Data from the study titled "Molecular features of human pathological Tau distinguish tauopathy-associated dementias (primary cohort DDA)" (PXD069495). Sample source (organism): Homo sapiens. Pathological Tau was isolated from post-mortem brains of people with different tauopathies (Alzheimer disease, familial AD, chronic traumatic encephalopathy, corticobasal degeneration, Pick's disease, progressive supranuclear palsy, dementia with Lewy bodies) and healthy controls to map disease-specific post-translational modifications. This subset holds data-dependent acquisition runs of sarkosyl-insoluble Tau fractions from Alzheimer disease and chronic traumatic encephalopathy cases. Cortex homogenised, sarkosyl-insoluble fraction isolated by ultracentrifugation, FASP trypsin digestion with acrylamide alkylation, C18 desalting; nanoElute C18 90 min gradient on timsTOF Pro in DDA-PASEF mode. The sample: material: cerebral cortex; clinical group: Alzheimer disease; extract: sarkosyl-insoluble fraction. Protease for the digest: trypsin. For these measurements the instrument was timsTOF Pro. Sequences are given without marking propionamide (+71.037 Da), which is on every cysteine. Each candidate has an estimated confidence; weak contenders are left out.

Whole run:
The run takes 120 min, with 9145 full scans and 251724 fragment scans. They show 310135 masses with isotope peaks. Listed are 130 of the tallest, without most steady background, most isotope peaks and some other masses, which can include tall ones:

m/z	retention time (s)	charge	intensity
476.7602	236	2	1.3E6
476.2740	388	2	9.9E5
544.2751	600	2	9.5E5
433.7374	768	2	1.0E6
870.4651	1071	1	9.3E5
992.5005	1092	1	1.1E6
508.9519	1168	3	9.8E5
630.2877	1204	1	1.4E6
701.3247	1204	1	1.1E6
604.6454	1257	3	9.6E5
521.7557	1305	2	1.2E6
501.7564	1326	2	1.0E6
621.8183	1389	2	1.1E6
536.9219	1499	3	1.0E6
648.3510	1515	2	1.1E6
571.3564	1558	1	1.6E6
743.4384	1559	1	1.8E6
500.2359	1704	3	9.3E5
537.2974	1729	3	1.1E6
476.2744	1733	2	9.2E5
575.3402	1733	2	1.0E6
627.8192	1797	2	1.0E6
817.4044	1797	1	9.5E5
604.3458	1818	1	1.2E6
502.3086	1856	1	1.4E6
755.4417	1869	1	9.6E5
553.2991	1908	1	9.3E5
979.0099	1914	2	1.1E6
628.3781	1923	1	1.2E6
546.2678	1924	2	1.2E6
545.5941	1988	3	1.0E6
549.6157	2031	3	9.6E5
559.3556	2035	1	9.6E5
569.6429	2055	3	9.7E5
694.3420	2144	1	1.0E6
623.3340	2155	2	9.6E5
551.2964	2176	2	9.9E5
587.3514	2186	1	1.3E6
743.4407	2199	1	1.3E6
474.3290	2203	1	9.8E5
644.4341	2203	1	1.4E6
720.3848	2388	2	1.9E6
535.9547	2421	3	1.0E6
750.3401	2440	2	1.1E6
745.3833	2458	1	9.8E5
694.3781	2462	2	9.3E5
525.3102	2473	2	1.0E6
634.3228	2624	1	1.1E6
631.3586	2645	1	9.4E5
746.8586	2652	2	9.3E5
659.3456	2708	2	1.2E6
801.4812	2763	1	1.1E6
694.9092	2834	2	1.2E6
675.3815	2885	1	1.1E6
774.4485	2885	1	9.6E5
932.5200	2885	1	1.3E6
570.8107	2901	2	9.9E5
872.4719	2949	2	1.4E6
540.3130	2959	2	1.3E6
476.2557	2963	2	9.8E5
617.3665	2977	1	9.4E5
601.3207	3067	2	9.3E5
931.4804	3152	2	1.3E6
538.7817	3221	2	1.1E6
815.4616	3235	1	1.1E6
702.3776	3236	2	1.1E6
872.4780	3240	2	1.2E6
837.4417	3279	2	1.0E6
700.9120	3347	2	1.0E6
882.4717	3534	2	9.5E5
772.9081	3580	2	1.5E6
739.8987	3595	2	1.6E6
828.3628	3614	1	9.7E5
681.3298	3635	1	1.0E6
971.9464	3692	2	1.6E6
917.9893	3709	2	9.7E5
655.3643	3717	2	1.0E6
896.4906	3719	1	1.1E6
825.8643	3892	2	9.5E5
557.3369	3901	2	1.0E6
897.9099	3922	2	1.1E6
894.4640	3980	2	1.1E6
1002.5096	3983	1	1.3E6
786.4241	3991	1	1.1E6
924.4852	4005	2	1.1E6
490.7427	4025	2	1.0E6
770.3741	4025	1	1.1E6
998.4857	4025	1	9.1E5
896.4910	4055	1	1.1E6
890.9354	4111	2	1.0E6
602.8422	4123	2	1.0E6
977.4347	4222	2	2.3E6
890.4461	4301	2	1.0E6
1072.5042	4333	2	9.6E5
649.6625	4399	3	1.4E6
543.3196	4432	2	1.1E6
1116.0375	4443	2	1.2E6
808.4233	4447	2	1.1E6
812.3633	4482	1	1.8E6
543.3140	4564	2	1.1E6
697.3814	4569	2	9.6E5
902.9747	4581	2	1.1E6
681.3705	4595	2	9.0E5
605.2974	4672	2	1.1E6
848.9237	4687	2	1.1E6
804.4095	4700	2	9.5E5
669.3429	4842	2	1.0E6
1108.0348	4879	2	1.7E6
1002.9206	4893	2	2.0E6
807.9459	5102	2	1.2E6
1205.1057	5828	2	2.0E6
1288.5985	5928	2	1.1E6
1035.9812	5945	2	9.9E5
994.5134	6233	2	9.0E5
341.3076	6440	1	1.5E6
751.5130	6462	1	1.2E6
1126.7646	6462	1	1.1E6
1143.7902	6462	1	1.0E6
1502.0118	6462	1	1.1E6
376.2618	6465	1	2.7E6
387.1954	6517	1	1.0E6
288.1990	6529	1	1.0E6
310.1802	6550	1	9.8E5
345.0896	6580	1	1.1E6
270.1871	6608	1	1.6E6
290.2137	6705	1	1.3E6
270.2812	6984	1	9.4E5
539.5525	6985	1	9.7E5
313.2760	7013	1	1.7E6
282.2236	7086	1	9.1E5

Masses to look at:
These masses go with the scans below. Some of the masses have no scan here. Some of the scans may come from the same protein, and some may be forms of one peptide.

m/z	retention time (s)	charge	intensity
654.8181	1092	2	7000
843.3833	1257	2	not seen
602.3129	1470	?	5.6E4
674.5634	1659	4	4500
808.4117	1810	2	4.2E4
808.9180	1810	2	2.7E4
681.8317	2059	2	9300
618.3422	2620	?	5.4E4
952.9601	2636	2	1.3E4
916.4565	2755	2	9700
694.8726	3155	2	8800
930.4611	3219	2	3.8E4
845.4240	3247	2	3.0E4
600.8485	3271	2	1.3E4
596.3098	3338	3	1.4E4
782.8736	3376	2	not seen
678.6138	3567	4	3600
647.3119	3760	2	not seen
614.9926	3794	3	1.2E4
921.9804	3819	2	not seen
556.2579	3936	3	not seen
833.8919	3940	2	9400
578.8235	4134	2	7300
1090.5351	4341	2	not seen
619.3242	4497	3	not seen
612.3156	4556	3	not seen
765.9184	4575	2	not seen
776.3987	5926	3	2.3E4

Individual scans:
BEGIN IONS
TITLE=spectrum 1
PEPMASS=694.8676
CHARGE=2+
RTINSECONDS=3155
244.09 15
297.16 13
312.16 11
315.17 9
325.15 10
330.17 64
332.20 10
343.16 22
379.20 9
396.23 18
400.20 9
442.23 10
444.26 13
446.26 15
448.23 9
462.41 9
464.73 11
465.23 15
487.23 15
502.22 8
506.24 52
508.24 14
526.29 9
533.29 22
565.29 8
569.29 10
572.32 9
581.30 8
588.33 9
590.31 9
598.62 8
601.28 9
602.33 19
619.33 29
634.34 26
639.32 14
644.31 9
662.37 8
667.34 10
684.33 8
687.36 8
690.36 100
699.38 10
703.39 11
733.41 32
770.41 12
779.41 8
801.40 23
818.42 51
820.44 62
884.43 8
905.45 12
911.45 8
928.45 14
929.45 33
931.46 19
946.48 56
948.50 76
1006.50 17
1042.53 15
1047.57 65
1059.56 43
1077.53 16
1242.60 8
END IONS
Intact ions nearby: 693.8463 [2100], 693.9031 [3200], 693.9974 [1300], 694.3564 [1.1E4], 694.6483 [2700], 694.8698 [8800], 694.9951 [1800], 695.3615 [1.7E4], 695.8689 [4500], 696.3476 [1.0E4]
Top hit: SELLQQALCNAK, 99%
Peak annotations:
y3 332.20
y4 506.24
y5 619.33
y6 690.36
y7 818.42
y8 946.48
y9 1059.56
b3 330.17
b6 699.38
b7 770.41
b11 1242.60
y3-NH3 315.17
y7-NH3 801.40
y8-NH3 929.45
y8-NH3^2 465.23
y9-NH3 1042.53
b3-H2O 312.16
internal QALC 487.23
Probably mixed in: ENVVQSVTSVAEK, charge 2, m/z 695.37; its peaks: b2 244.09, b3 343.16, b4 442.23, y4 446.26, y5 533.29, y7 733.41, y8 820.44, y10 1047.57

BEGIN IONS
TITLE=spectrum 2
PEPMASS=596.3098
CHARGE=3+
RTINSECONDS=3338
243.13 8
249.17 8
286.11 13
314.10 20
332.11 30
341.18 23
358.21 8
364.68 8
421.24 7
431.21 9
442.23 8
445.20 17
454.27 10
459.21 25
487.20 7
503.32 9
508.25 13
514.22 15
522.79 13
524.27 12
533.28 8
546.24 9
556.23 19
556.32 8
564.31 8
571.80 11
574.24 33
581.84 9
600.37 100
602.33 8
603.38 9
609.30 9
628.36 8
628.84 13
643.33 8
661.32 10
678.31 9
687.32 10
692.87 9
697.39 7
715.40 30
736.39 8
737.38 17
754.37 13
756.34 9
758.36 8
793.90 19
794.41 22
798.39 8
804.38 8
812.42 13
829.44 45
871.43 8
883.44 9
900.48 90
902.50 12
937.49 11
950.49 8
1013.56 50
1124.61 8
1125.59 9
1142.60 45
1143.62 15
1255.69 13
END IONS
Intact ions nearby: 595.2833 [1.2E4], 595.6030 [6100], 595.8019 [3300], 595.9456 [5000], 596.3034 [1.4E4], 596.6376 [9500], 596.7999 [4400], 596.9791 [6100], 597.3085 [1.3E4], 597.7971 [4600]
Top hit: SLDSELEIANDPDKIK, 99%
Peak annotations:
y4 503.32
y5 600.37
y6 715.40
y7 829.44
y8 900.48
y9 1013.56
y10 1142.60
y10^2 571.80
y11 1255.69
y11^2 628.36
y12^2 692.87
y13^2 736.39
y14^2 793.90
y6-H2O 697.39
y7-NH3 812.42
y8-NH3 883.44
y8-NH3^2 442.23
y10-H2O 1124.61
y10-NH3 1125.59
b5-H2O 514.22
b7-H2O 756.34
internal EL 243.13
internal PDK 341.18
internal LDSE 445.20
internal PDKI 454.27
internal SELE 459.21
y14^2 M+1 794.41

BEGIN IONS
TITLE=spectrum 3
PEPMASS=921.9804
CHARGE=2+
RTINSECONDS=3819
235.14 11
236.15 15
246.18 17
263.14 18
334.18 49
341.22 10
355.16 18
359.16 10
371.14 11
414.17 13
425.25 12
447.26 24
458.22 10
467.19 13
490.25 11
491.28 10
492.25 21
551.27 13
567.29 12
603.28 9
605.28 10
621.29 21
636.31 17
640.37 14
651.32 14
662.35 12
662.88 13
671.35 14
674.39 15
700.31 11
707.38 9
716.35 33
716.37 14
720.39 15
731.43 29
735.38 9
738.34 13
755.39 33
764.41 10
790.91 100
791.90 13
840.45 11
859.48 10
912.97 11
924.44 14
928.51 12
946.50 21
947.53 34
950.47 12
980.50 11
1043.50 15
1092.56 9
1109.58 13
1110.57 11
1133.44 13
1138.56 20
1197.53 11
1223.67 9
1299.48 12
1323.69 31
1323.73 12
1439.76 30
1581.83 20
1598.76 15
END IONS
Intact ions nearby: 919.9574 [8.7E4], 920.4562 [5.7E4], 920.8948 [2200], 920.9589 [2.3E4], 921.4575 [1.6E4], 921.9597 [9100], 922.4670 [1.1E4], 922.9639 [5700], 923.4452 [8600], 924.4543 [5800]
Top hit: YVAADTLYSQIKEDVK, 99%
Peak annotations:
y2 246.18
y4 490.25
y6 731.43
y7 859.48
y9 1109.58
y11 1323.73
y11^2 662.35
y13^2 755.39
y14^2 790.91
y15^2 840.45
b2 263.14
b3 334.18
b6 621.29
y8-H2O 928.51
y9-NH3 1092.56
b6-H2O 603.28
b7-H2O 716.37
a2 235.14
p-H2O^2 912.97
internal AADT 359.16
internal LYSQ 492.25

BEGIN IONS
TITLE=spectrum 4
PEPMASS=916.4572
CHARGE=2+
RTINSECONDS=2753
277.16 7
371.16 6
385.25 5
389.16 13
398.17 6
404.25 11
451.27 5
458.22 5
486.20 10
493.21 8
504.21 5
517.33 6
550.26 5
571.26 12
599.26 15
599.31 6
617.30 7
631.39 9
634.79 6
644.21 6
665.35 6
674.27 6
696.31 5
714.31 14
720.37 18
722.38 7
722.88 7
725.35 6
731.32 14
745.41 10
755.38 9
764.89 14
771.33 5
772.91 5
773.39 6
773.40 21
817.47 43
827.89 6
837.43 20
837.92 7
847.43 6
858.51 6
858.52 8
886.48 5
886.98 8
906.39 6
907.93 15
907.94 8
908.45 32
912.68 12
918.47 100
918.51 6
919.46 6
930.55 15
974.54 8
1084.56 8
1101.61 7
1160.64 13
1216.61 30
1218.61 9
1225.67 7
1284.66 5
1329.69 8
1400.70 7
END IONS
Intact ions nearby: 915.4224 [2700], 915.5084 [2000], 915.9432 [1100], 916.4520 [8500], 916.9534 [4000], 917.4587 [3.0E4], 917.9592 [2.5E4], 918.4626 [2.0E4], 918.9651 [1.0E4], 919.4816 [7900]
Top hit: SAETNIDQDINNLKEK, 99%
Peak annotations:
y3 404.25
y4 517.33
y5 631.39
y6 745.41
y7 858.51
y9 1101.61
y10 1216.61
y11 1329.69
y11^2 665.35
y12^2 722.38
y13^2 772.91
y14^2 837.43
b4 389.16
b7 731.32
y9-NH3 1084.56
b4-H2O 371.16
b6-NH3 599.26
p-NH3^2 907.94
internal ETNI 458.22
y12^2 M+1 722.88

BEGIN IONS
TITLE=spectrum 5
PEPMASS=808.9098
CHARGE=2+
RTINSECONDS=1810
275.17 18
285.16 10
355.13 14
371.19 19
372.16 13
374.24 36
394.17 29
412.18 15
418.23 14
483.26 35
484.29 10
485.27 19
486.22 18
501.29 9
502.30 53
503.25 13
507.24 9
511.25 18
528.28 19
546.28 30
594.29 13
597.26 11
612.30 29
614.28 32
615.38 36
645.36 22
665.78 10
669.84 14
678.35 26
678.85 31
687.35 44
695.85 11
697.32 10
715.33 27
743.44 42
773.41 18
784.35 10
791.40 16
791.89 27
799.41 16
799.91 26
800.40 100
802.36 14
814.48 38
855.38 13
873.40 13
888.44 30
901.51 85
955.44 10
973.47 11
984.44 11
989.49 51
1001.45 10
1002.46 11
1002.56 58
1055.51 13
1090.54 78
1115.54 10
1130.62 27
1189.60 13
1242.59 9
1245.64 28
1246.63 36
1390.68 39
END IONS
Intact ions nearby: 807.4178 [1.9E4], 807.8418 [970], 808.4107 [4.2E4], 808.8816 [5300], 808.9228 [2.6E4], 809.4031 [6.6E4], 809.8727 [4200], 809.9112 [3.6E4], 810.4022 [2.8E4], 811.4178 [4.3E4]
Top hit: LEQDQTSAQLQVQK at M+1, 90%
Peak annotations:
y2 275.17
y3 374.24
y4 502.30
y5 615.38
y6 743.44
y7 814.48
y8 901.51
y9 1002.56
y10 1130.62
y11 1245.64
y12^2 687.35
b3 371.19
b4 486.22
b5 614.28
b6 715.33
b7 802.36
b8 873.40
b9 1001.45
b11 1242.59
y4-H2O 484.29
y4-NH3 485.27
y12-H2O^2 678.35
y12-NH3^2 678.85
b5-NH3 597.26
b6-H2O 697.32
b7-H2O 784.35
b8-H2O 855.38
b9-NH3 984.44
p-H2O^2 799.41
p-NH3^2 799.91
b9 M+1 1002.46

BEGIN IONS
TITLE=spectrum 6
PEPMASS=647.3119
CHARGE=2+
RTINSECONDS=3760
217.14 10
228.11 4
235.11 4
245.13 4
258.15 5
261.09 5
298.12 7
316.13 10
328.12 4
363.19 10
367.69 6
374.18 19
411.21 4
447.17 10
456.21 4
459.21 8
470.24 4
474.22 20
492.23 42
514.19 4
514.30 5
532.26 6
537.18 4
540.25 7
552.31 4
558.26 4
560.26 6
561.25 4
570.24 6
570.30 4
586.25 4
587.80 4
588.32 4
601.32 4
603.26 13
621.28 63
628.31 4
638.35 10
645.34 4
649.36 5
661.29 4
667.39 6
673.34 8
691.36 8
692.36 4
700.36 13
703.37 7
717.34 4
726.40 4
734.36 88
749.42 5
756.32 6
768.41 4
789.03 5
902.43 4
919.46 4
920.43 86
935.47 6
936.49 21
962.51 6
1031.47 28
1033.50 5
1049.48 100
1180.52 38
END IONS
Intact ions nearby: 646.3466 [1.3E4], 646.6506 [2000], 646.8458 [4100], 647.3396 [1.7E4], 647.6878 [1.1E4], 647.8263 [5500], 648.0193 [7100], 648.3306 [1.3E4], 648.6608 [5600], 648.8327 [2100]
Top hit: LMEWLEESEK, 99%
Peak annotations:
y3 363.19
y4 492.23
y5 621.28
y6 734.36
y6^2 367.69
y7 920.43
y8 1049.48
y9 1180.52
b2 245.13
b3 374.18
b4 560.26
b5 673.34
y2-H2O 258.15
y4-H2O 474.22
y5-H2O 603.26
y6-NH3 717.34
y7-H2O 902.43
y8-H2O 1031.47
a2 217.14
a4 532.26
internal ME 261.09
internal EW-H2O 298.12
internal EW 316.13
internal MEW 447.17
internal LEES 459.21

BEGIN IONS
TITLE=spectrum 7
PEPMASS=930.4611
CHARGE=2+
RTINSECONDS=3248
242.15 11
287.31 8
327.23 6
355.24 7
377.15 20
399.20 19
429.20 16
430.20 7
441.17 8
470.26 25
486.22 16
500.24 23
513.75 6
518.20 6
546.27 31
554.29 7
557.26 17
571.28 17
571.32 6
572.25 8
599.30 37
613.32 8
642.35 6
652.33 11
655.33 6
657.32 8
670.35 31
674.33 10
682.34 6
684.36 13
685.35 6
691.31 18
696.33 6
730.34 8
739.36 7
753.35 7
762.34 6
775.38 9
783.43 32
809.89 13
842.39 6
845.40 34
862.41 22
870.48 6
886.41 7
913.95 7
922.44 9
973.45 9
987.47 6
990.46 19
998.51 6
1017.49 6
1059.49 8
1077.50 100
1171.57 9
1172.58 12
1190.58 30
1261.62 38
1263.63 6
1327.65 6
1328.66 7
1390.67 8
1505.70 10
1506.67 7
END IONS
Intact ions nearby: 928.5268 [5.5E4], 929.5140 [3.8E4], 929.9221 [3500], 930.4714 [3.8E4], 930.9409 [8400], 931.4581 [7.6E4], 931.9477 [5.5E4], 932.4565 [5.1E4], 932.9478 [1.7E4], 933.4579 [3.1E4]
Top hit: AVALDEAISQSTQFHDK, 99%
Peak annotations:
y3 399.20
y4 546.27
y5 674.33
y6 775.38
y7 862.41
y8 990.46
y9 1077.50
y10 1190.58
y11 1261.62
y12 1390.67
y13 1505.70
y13^2 753.35
y14^2 809.89
y15^2 845.40
b3 242.15
b5 470.26
b6 599.30
b7 670.35
b8 783.43
b10 998.51
y8-NH3 973.45
y9-H2O 1059.49
y10-H2O 1172.58
y16-NH3^2 886.41
b7-H2O 652.33
a7 642.35
internal ALDE 429.20

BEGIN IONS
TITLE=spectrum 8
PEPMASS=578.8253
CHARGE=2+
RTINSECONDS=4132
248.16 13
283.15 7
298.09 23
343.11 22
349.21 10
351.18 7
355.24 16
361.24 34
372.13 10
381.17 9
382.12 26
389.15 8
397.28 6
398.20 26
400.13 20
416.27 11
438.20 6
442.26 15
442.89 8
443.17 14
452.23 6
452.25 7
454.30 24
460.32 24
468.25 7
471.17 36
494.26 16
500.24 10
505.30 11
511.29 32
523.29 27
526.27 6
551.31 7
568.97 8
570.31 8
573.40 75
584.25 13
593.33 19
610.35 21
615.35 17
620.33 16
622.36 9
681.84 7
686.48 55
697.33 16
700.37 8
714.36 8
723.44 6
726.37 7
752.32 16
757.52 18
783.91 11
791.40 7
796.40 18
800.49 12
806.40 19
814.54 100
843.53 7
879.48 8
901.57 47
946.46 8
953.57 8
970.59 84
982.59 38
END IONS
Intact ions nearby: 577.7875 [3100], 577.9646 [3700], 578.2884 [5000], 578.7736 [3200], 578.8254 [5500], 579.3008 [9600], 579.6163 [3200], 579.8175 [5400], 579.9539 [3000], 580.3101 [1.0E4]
Top hit: DHMSLIVTIK, 35%
Peak annotations:
y3 361.24
y4 460.32
y5 573.40
y6 686.48
b4 471.17
b5 584.25
b6 697.33
b7 796.40
a4 443.17
p-NH3^2 570.31

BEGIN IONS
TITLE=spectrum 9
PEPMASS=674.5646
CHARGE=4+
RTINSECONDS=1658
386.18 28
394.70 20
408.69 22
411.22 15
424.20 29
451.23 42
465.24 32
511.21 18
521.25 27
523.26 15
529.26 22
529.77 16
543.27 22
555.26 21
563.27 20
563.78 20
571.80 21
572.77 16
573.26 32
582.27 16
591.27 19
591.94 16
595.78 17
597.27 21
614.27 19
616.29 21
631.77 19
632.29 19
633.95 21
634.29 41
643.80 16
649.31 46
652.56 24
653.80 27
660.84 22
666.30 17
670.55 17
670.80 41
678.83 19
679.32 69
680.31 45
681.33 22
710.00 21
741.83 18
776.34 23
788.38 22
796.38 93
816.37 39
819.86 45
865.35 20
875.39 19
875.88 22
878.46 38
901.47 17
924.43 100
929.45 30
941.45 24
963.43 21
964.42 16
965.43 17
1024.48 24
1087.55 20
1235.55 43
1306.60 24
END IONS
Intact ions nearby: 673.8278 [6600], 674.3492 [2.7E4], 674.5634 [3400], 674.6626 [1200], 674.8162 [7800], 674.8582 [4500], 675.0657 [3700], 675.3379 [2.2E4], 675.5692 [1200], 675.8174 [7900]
Top hit: AENHVQHLQSACASSHQFQQMSR, 99%
Peak annotations:
y4 521.25
y5 649.31
y6 796.38
y7 924.43
y10 1235.55
y11 1306.60
y11^2 653.80
y13^2 776.34
y14^2 819.86
y22^3 875.39
b6 679.32
b7 816.37
b7^2 408.69
b8 929.45
b8^2 465.24
b9^2 529.26
b10^2 572.77
b16^3 591.27
b17^3 633.95
y5-NH3 632.29
b10-H2O^2 563.78
a7 788.38
a8 901.47
b17^3 M+1 634.29

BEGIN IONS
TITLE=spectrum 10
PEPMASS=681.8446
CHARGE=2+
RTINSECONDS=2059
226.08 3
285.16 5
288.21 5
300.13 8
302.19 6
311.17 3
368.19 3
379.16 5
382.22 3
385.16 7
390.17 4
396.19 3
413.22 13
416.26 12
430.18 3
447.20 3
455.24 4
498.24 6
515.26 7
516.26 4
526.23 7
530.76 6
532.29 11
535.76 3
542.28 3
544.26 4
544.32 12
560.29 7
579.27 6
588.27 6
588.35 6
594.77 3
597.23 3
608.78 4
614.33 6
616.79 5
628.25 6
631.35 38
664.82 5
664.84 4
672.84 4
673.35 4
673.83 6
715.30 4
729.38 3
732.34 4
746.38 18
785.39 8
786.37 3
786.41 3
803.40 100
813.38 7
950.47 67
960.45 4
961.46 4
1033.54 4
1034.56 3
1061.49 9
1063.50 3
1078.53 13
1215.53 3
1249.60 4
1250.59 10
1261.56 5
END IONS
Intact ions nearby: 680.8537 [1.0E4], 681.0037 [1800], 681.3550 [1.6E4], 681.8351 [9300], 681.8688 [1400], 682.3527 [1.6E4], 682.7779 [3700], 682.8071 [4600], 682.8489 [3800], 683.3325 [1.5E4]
Top hit: LGNQFGDSQQLR, 99%
Peak annotations:
y2 288.21
y3 416.26
y4 544.32
y5 631.35
y6 746.38
y7 803.40
y8 950.47
y9 1078.53
y11 1249.60
b3 285.16
b4 413.22
b5 560.29
b7 732.34
y5-NH3 614.33
y7-H2O 785.39
y7-NH3 786.37
y9-NH3 1061.49
y9-H2O^2 530.76
y10-NH3^2 588.27
y11-NH3^2 616.79
b4-NH3 396.19
b5-H2O 542.28
b7-NH3 715.30
a5 532.29
p-H2O^2 672.84
internal GNQ 300.13
internal GNQF 447.20

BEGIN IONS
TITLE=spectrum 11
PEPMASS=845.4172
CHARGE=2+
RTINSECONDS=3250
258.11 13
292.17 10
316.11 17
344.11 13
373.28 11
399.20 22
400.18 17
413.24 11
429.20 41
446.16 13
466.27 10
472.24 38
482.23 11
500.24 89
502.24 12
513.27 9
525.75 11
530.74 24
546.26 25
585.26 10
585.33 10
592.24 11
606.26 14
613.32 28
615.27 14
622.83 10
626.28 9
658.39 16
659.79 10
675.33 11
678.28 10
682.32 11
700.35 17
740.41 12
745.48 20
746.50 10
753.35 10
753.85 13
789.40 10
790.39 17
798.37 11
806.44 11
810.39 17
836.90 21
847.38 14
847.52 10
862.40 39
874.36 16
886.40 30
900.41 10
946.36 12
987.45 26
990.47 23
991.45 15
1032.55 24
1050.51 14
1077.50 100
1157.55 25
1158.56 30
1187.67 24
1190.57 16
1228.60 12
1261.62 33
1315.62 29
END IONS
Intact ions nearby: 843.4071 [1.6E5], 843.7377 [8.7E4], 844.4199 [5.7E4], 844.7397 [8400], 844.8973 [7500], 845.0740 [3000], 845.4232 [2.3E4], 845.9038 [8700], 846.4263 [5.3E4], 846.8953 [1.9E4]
Relative to scan 7, the neutral mass is about 170.09 Da lighter. Recurring here: scan 7's y3, y4, y7, y8, y9, y10, y11 and y13^2.
Top hit: ALDEAISQSTQFHDK, 99%
Peak annotations:
y3 399.20
y4 546.26
y7 862.40
y8 990.47
y9 1077.50
y10 1190.57
y11 1261.62
y13^2 753.35
b4 429.20
b5 500.24
b6 613.32
b7 700.35
y9-NH3^2 530.74
b5-H2O 482.23
b8-H2O 810.39
a5 472.24
a6 585.33
p-NH3^2 836.90
internal DEA 316.11
y13^2 M+1 753.85

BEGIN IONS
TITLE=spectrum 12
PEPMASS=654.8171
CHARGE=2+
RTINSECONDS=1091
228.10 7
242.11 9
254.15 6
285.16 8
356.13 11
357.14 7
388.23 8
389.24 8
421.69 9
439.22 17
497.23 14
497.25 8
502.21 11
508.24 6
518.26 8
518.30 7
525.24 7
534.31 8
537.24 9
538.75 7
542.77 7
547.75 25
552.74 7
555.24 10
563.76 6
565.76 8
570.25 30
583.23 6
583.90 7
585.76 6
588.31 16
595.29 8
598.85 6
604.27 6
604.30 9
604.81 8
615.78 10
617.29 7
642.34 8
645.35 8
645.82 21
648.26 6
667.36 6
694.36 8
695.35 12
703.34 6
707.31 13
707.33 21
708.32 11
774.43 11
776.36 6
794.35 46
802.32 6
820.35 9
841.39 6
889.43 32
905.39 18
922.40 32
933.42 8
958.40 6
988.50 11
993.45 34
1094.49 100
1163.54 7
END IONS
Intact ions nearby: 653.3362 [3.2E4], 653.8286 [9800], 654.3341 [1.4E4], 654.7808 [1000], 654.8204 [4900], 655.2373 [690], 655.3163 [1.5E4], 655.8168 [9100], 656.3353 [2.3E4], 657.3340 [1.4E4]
Top hit: TLTAQSHMYEK, 99%
Peak annotations:
y3 439.22
y4 570.25
y5 707.31
y6 794.35
y7 922.40
y8 993.45
y8^2 497.23
y9 1094.49
y9^2 547.75
y10^2 604.30
y7-NH3 905.39
y9-H2O^2 538.75
y10-H2O^2 595.29
b9-H2O^2 508.24
p-H2O^2 645.82

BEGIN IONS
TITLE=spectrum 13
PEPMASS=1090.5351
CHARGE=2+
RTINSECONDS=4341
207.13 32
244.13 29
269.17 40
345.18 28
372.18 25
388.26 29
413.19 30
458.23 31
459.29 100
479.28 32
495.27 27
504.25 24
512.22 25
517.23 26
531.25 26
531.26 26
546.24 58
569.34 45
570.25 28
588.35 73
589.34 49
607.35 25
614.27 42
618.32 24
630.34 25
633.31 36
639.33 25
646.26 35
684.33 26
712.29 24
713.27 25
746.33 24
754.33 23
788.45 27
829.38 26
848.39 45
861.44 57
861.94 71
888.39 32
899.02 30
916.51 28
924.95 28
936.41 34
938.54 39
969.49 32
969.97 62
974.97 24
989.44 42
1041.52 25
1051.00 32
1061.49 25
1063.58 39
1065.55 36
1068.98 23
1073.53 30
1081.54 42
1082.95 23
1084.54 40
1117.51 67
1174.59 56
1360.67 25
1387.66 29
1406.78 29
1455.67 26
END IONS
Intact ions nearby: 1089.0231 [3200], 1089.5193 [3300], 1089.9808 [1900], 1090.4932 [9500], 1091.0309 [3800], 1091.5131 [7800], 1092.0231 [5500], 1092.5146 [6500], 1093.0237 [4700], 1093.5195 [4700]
Top hit: LEESSN(deam)NLTQFQTVEAQLK, 60% or LEESSNN(deam)LTQFQTVEAQLK, 35%
Peak annotations (first sequence):
y3 388.26
y4 459.29
y7 788.45
y8 916.51
y9 1063.58
y15^2 861.44
y17^2 969.49
b3 372.18
b5 546.24
b8 888.39
b9 989.44
b10 1117.51
y10-NH3 1174.59
p-H2O^2 1081.54
y15^2 M+1 861.94

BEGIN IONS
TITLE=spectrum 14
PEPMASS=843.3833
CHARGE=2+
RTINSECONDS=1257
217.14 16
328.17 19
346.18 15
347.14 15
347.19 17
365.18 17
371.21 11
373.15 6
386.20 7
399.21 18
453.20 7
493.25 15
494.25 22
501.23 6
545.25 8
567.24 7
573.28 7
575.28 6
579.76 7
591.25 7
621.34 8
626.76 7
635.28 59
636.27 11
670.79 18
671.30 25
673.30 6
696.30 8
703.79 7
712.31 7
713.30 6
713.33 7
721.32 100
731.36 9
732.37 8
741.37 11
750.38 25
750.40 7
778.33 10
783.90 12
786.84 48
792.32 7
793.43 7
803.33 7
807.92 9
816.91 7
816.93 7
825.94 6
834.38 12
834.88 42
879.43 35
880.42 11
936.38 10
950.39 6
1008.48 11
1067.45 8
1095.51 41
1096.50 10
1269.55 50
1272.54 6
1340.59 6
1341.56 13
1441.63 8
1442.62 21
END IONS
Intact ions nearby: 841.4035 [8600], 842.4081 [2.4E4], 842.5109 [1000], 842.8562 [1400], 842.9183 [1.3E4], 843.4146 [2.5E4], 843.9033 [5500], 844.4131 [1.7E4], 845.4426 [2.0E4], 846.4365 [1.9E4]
Top hit: IMTACSEEEKQSMK, 99%
Peak annotations:
y3 365.18
y4 493.25
y5 621.34
y6 750.38
y7 879.43
y8 1008.48
y9 1095.51
y10 1269.55
y10^2 635.28
y11 1340.59
y11^2 670.79
y12 1441.63
y12^2 721.32
y13^2 786.84
b3 346.18
b5 591.25
b8 936.38
y6-H2O 732.37
y10-NH3^2 626.76
y12-H2O^2 712.31
y13-NH3^2 778.33
b3-H2O 328.17
b4-H2O 399.21
b12-NH3^2 696.30
a2 217.14
p-H2O^2 834.38
p-NH3^2 834.88
internal TAC 347.14
internal EKQ 386.20
y11^2 M+1 671.30

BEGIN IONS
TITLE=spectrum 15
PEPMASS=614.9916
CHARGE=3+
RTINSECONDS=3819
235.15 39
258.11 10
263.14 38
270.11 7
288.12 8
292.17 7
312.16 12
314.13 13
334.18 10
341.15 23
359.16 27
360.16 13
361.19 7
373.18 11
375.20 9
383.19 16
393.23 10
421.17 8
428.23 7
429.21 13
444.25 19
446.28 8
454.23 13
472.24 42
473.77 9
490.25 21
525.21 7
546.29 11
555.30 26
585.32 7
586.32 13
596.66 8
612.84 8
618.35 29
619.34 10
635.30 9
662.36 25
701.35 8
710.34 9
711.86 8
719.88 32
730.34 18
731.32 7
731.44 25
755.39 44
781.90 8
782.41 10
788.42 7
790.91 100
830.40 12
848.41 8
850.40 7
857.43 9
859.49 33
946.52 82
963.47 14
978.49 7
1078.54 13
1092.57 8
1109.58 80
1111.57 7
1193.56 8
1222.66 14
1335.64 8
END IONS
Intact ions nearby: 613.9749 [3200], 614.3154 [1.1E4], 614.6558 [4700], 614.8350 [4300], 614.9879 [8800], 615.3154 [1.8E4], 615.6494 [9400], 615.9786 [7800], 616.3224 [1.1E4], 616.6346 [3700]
Same neutral mass as scan 3, at another charge and at about the same time. Shared peaks include scan 3's b3, y4, y6, y7, y9, y11^2, y13^2 and y14^2.
Top hit: YVAADTLYSQIKEDVK, 99%
Peak annotations:
y4 490.25
y5 618.35
y6 731.44
y7 859.49
y8 946.52
y8^2 473.77
y9 1109.58
y9^2 555.30
y10 1222.66
y11^2 662.36
y12^2 719.88
y13^2 755.39
y14^2 790.91
b2 263.14
b3 334.18
y4-H2O 472.24
y9-NH3 1092.57
y9-H2O^2 546.29
y14-H2O^2 781.90
y14-NH3^2 782.41
a2 235.15
internal AAD 258.11
internal ADT-H2O 270.11
internal ADT 288.12
internal AADT 359.16

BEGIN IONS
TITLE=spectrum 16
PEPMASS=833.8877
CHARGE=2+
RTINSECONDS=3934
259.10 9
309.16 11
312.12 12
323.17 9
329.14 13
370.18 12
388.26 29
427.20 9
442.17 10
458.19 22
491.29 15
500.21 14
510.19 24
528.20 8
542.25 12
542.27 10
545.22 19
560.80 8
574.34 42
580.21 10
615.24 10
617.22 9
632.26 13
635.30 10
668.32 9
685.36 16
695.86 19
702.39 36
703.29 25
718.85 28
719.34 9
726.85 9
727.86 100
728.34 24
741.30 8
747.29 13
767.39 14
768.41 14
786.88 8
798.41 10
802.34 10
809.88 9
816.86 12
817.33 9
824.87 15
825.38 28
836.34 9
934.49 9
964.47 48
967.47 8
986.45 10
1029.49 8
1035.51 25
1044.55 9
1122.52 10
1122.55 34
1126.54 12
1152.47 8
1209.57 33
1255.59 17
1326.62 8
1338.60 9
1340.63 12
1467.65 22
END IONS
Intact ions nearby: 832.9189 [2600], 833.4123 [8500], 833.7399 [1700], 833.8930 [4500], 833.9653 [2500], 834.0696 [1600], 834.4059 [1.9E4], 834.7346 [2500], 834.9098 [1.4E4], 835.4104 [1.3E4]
Top hit: AQEESSAMMQWLQK, 99%
Peak annotations:
y3 388.26
y4 574.34
y5 702.39
y7 964.47
y8 1035.51
y9 1122.55
y10 1209.57
y11 1338.60
y12 1467.65
b3 329.14
b4 458.19
b5 545.22
b6 632.26
b7 703.29
y5-NH3 685.36
b3-NH3 312.12
b5-NH3 528.20
b6-NH3 615.24
p-H2O^2 824.87
p-NH3^2 825.38
Probably mixed in: NVQAEEMVEFSSGLK, charge 2, m/z 834.40; its peaks: y7 767.39, b7 802.34, y10 1126.54, y11 1255.59, y12 1326.62

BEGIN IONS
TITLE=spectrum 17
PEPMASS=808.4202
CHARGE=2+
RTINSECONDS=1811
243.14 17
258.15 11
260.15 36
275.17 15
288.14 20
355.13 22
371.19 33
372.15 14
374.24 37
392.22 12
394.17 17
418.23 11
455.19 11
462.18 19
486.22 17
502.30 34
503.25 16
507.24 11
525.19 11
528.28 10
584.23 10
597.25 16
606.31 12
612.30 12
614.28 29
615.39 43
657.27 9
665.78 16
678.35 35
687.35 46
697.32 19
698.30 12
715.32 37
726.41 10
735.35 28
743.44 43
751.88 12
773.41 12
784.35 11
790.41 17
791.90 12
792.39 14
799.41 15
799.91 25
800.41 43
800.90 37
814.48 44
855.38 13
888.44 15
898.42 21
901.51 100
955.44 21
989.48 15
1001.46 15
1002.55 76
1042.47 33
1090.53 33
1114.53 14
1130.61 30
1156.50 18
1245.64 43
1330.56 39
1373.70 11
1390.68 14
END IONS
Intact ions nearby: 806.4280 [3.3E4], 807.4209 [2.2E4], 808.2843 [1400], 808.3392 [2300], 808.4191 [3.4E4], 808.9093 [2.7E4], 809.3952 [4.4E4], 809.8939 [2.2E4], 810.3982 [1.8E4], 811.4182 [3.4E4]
Top hit: LEQDQTSAQLQVQK, 99%
Peak annotations:
y2 275.17
y3 374.24
y4 502.30
y5 615.39
y6 743.44
y7 814.48
y8 901.51
y9 1002.55
y10 1130.61
y11 1245.64
y12 1373.70
y12^2 687.35
y13^2 751.88
b2 243.14
b3 371.19
b4 486.22
b5 614.28
b6 715.32
b9 1001.46
b10 1114.53
y2-NH3 258.15
y6-NH3 726.41
y12-H2O^2 678.35
b5-NH3 597.25
b6-H2O 697.32
b6-NH3 698.30
b7-H2O 784.35
b8-H2O 855.38
p-H2O^2 799.41
p-NH3^2 799.91
internal QDQ 372.15
p-NH3^2 M+1 800.41
Probably mixed in: CICNSGYEVDSTGK, charge 2, m/z 809.35; its peaks: b2 288.14, y4 392.22, b3 462.18, y5 507.24, y6 606.31, y7 735.35, y8 898.42, y9 955.44, y10 1042.47, y12 1330.56

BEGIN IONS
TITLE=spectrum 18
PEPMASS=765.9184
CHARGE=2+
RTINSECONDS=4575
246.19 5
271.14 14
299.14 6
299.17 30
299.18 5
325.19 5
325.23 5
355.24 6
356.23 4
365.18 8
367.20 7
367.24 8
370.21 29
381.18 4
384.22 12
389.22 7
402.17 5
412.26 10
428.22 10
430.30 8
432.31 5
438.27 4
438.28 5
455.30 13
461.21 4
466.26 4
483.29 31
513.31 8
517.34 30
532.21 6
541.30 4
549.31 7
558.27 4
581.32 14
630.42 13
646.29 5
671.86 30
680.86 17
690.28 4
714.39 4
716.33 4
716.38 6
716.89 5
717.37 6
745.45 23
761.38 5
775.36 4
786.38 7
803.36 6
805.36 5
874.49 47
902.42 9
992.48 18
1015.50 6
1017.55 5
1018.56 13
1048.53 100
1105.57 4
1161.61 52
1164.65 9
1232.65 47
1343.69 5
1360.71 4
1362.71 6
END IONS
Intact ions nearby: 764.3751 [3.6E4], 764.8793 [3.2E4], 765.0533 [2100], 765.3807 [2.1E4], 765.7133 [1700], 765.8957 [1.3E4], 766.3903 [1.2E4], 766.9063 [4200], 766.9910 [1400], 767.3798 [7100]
Top hit: VAQALCEDLSALVK, 99%
Peak annotations:
y2 246.19
y4 430.30
y5 517.34
y6 630.42
y7 745.45
y8 874.49
y9 1048.53
y10 1161.61
y10^2 581.32
y11 1232.65
y12 1360.71
y12^2 680.86
y13^2 716.38
b3 299.17
b4 370.21
b5 483.29
b7 786.38
y12-NH3 1343.69
y12-H2O^2 671.86
b5-NH3 466.26
a5 455.30
internal AQA 271.14
internal AQAL 384.22
internal LCED 532.21
Probably mixed in: LANELPDWFQTAK, charge 2, m/z 766.89; its peaks: b4 428.22, b5 541.30, y8 992.48, y9 1105.57

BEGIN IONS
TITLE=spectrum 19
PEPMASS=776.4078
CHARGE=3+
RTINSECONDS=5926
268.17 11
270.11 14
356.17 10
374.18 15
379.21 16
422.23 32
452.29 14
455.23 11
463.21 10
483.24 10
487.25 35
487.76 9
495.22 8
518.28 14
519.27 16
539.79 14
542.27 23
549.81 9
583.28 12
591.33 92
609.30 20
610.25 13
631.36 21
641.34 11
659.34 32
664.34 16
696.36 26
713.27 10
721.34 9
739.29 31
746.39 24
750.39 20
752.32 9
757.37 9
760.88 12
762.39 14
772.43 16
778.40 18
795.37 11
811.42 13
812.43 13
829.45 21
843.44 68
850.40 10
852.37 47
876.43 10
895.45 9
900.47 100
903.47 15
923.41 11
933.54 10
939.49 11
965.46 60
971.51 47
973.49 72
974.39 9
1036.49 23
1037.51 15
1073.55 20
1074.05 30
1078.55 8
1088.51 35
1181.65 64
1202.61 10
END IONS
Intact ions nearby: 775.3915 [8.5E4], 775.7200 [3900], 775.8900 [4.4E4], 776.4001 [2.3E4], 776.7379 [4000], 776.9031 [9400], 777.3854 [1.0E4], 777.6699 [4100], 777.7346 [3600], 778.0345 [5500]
Top hit: ELMVSVLGPLSIDPNMLNTQR, 99%
Peak annotations:
y4 518.28
y5 631.36
y6 762.39
y7 876.43
y8 973.49
y8^2 487.25
y9 1088.51
y14^2 778.40
b3 374.18
b6 659.34
b7 772.43
b8 829.45
b3-H2O 356.17
b4-H2O 455.23
b5-H2O 542.27
b6-H2O 641.34
b8-H2O 811.42
internal LGP 268.17
b8-H2O M+1 812.43

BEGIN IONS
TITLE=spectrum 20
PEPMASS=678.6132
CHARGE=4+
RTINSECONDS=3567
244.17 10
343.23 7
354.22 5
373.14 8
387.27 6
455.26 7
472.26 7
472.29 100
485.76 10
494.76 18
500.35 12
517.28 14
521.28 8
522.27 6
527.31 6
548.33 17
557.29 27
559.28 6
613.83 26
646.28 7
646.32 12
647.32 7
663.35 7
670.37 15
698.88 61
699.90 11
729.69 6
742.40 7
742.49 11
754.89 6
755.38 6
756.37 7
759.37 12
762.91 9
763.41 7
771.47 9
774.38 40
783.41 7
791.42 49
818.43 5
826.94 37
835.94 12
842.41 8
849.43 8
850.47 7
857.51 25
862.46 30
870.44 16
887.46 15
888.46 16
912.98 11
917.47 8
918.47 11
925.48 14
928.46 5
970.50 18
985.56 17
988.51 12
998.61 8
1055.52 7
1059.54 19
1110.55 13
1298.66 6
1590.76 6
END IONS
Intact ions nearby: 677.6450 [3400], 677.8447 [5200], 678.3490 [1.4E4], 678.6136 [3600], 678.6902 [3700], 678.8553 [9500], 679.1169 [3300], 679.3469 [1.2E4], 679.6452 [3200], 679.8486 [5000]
Top hit: KPQYEQLTAAGQGILSRPGEDPSLR, 99%
Peak annotations:
y4 472.29
y8 870.44
y10^2 557.29
y11^2 613.83
y12^2 670.37
y13^2 698.88
y14^2 762.91
y15^2 791.42
y16^2 826.94
y17^2 862.46
y18^2 912.98
b3 354.22
b4 517.28
b5 646.32
b6 774.38
b7 887.46
b8 988.51
b8^2 494.76
b9 1059.54
y4-NH3 455.26
y7-H2O 755.38
y16-NH3^2 818.43
b6-H2O 756.37
b8-H2O 970.50
b8-H2O^2 485.76
b9-H2O^2 521.28
b12-NH3 1298.66
internal PQYEQ 646.28
internal PQYEQL 759.37
b7 M+1 888.46

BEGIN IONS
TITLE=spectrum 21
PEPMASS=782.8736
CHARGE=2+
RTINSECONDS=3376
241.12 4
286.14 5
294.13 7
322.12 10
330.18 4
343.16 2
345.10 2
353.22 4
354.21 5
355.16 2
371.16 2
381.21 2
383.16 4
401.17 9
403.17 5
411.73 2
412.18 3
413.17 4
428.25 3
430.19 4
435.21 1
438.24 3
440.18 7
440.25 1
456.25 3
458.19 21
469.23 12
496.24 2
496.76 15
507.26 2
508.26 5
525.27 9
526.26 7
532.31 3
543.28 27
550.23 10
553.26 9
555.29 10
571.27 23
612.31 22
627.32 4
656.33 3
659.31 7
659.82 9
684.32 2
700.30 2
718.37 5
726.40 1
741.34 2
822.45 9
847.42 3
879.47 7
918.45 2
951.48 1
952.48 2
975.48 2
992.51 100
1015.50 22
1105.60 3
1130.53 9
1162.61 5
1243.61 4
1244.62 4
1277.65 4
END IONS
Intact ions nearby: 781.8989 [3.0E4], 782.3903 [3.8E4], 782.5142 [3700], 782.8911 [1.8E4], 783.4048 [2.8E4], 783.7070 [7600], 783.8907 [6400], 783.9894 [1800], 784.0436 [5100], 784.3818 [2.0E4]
Top hit: FCLDPAEGENSIAK, 99%
Peak annotations:
y5 532.31
y7 718.37
y8 847.42
y9 918.45
y10 1015.50
y10^2 508.26
y11 1130.53
y12 1243.61
b2 322.12
b3 435.21
b4 550.23
a2 294.13
y12 M+1 1244.62

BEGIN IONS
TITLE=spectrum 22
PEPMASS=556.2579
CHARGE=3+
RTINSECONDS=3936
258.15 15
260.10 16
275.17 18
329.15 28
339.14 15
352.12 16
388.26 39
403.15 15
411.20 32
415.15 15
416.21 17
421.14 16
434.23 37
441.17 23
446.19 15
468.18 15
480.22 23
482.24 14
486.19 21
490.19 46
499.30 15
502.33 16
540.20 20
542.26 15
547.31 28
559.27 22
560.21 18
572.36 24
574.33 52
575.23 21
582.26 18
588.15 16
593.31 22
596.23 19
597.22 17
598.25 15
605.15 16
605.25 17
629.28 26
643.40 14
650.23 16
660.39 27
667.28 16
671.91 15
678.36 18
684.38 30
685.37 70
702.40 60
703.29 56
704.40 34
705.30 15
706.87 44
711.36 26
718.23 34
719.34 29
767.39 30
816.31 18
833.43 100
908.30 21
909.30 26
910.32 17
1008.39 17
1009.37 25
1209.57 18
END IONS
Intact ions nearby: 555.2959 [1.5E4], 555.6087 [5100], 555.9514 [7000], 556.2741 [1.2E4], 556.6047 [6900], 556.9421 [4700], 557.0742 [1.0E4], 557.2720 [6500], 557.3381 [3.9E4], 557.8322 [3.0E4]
The same neutral mass as scan 16, in a different charge state and at about the same time. Recurring here: that scan's b3, b7, y3, y4, y5 and y10.
Top hit: AQEESSAMMQWLQK, 99%
Peak annotations:
y2 275.17
y3 388.26
y4 574.33
y5 702.40
y6 833.43
y10 1209.57
b3 329.15
b7 703.29
y2-NH3 258.15
y5-NH3 685.37
b4-NH3 441.17
b8-H2O 816.31
internal MQW 446.19
internal MQWL 559.27

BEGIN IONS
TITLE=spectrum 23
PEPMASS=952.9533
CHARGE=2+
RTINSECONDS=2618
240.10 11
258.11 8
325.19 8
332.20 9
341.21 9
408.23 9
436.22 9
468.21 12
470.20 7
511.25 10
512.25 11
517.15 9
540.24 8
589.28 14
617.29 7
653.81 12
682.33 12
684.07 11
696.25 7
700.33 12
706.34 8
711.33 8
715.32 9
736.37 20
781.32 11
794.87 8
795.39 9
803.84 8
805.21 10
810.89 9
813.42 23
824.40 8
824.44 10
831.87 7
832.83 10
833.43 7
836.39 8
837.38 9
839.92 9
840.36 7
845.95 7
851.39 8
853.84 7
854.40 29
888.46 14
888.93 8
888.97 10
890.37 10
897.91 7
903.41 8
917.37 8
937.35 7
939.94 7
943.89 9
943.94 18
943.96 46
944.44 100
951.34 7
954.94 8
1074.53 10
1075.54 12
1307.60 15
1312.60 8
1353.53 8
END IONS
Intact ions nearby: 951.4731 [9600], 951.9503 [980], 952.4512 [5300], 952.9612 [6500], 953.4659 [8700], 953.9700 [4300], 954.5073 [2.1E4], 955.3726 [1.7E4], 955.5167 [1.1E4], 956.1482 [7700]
Top hit: EQLDIHDSLGSQAYSNK, 90%
Peak annotations:
y4 511.25
y8 854.40
y12^2 653.81
y15^2 824.40
b2 258.11
b6 736.37
b7 851.39
y8-H2O 836.39
y8-NH3 837.38
b2-H2O 240.10
b4-H2O 468.21
b11-H2O^2 589.28
p-H2O^2 943.94
p-NH3^2 944.44

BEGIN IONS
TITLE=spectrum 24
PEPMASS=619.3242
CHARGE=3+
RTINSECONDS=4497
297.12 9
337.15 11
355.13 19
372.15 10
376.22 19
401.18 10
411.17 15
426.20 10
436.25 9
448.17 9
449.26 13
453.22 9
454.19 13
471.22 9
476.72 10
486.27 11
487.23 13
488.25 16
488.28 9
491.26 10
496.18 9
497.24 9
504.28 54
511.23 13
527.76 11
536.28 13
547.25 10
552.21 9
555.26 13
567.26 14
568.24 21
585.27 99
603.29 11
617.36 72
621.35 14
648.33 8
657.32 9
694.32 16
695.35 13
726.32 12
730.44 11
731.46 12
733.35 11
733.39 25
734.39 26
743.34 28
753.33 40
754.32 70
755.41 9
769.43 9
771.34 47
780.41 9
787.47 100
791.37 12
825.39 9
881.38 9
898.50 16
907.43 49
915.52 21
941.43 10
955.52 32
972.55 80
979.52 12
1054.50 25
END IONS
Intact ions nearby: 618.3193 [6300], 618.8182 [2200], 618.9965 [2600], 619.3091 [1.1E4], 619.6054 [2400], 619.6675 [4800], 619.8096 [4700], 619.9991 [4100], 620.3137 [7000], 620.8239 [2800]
Top hit: QQDVNWLGQGLIQSAAK, 99%
Peak annotations:
y4 376.22
y5 504.28
y6 617.36
y7 730.44
y8 787.47
y9 915.52
y10 972.55
b3 372.15
b4 471.22
b5 585.27
b6 771.34
y9-NH3 898.50
y9-H2O^2 449.26
y10-NH3 955.52
b3-NH3 355.13
b4-NH3 454.19
b5-H2O 567.26
b6-H2O 753.33
b6-NH3 754.32
a6 743.34

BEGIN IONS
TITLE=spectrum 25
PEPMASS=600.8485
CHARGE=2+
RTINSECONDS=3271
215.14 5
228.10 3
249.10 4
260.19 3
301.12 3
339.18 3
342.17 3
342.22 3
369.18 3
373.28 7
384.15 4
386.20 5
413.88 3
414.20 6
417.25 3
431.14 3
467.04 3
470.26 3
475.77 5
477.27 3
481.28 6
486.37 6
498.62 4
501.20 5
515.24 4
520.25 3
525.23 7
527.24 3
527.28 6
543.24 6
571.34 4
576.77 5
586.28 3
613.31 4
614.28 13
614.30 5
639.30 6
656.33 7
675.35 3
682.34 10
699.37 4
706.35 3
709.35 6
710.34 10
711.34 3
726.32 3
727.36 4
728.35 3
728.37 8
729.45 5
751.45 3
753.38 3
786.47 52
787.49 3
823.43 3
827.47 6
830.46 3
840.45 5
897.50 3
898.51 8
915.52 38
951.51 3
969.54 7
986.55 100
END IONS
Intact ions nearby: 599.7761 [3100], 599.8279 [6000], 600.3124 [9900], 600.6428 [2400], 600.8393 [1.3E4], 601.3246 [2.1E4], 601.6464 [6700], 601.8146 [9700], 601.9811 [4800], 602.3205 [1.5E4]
Top hit: TIAEGENLLLK, 99%
Peak annotations:
y2 260.19
y3 373.28
y4 486.37
y6 729.45
y7 786.47
y8 915.52
y9 986.55
b2 215.14
y8-H2O 897.50
y9-NH3 969.54
internal GEN 301.12
internal GENL 414.20

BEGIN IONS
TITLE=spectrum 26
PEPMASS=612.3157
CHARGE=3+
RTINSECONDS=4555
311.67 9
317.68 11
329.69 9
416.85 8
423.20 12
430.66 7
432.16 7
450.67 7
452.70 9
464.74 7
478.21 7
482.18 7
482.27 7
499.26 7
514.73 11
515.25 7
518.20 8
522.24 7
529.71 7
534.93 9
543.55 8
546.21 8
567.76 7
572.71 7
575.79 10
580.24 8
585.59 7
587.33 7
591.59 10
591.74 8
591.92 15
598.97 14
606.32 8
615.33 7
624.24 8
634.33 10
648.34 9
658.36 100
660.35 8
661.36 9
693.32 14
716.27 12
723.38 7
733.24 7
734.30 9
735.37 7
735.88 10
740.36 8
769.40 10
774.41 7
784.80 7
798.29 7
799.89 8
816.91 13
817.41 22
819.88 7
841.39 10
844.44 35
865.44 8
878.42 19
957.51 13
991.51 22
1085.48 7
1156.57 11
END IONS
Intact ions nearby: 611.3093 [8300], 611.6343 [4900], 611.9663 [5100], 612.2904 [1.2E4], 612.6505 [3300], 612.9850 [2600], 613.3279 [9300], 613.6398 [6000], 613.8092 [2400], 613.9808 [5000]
Top hit: YKEQVETLWPWIDK, 90%
Peak annotations:
y5 658.36
y6 844.44
y7 957.51
b5 648.34
b7 878.42
b8 991.51
p-H2O^3 606.32

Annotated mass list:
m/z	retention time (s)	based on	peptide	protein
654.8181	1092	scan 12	TLTAQSHMYEK	DST
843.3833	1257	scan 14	IMTACSEEEKQSMK	DST
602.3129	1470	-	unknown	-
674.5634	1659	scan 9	AENHVQHLQSACASSHQFQQMSR	DST
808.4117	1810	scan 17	LEQDQTSAQLQVQK	DST
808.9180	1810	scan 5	LEQDQTSAQLQVQK at M+1	DST
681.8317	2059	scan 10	LGNQFGDSQQLR	DST
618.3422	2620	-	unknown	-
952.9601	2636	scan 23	EQLDIHDSLGSQAYSNK	DST
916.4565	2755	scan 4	SAETNIDQDINNLKEK	DST
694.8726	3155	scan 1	SELLQQALCNAK	DST
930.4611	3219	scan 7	AVALDEAISQSTQFHDK	DST
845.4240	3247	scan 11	ALDEAISQSTQFHDK	DST
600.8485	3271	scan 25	TIAEGENLLLK	DST
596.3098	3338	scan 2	SLDSELEIANDPDKIK	DST
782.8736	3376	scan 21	FCLDPAEGENSIAK	DST
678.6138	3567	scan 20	KPQYEQLTAAGQGILSRPGEDPSLR	DST
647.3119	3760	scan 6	LMEWLEESEK	DST
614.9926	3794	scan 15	YVAADTLYSQIKEDVK	DST
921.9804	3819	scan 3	YVAADTLYSQIKEDVK	DST
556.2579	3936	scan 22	AQEESSAMMQWLQK	DST
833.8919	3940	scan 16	AQEESSAMMQWLQK	DST
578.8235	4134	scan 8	DHMSLIVTIK (only a guess)	DST, if the peptide is right
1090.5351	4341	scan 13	LEESSN(deam)NLTQFQTVEAQLK (site uncertain)	DST
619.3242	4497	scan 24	QQDVNWLGQGLIQSAAK	DST
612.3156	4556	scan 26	YKEQVETLWPWIDK	DST
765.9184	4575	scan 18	VAQALCEDLSALVK	DST
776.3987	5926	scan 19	ELMVSVLGPLSIDPNMLNTQR	DST

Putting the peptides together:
- Scans 1, 2, 3, 4, 5, 6, 7, 9, 10, 11, 12, 13, 14, 15, 16, 17, 18, 19, 20, 21, 22, 23, 24, 25 and 26: 22 peptides of Dystonin (DST, Q03001). These scans cover residues 4518-4531, 4620-4638, 4645-4665, 4679-4703, 4795-4808, 4834-4856, 4895-4916, 4960-4973, 4983-4996, 5083-5099, 5339-5355, 5602-5613, 5859-5872, 5895-5908, 6019-6034, 6037-6053, 6560-6575, 6716-6741 and 7309-7320 of its 7570 residues. Scan 8 may belong here too.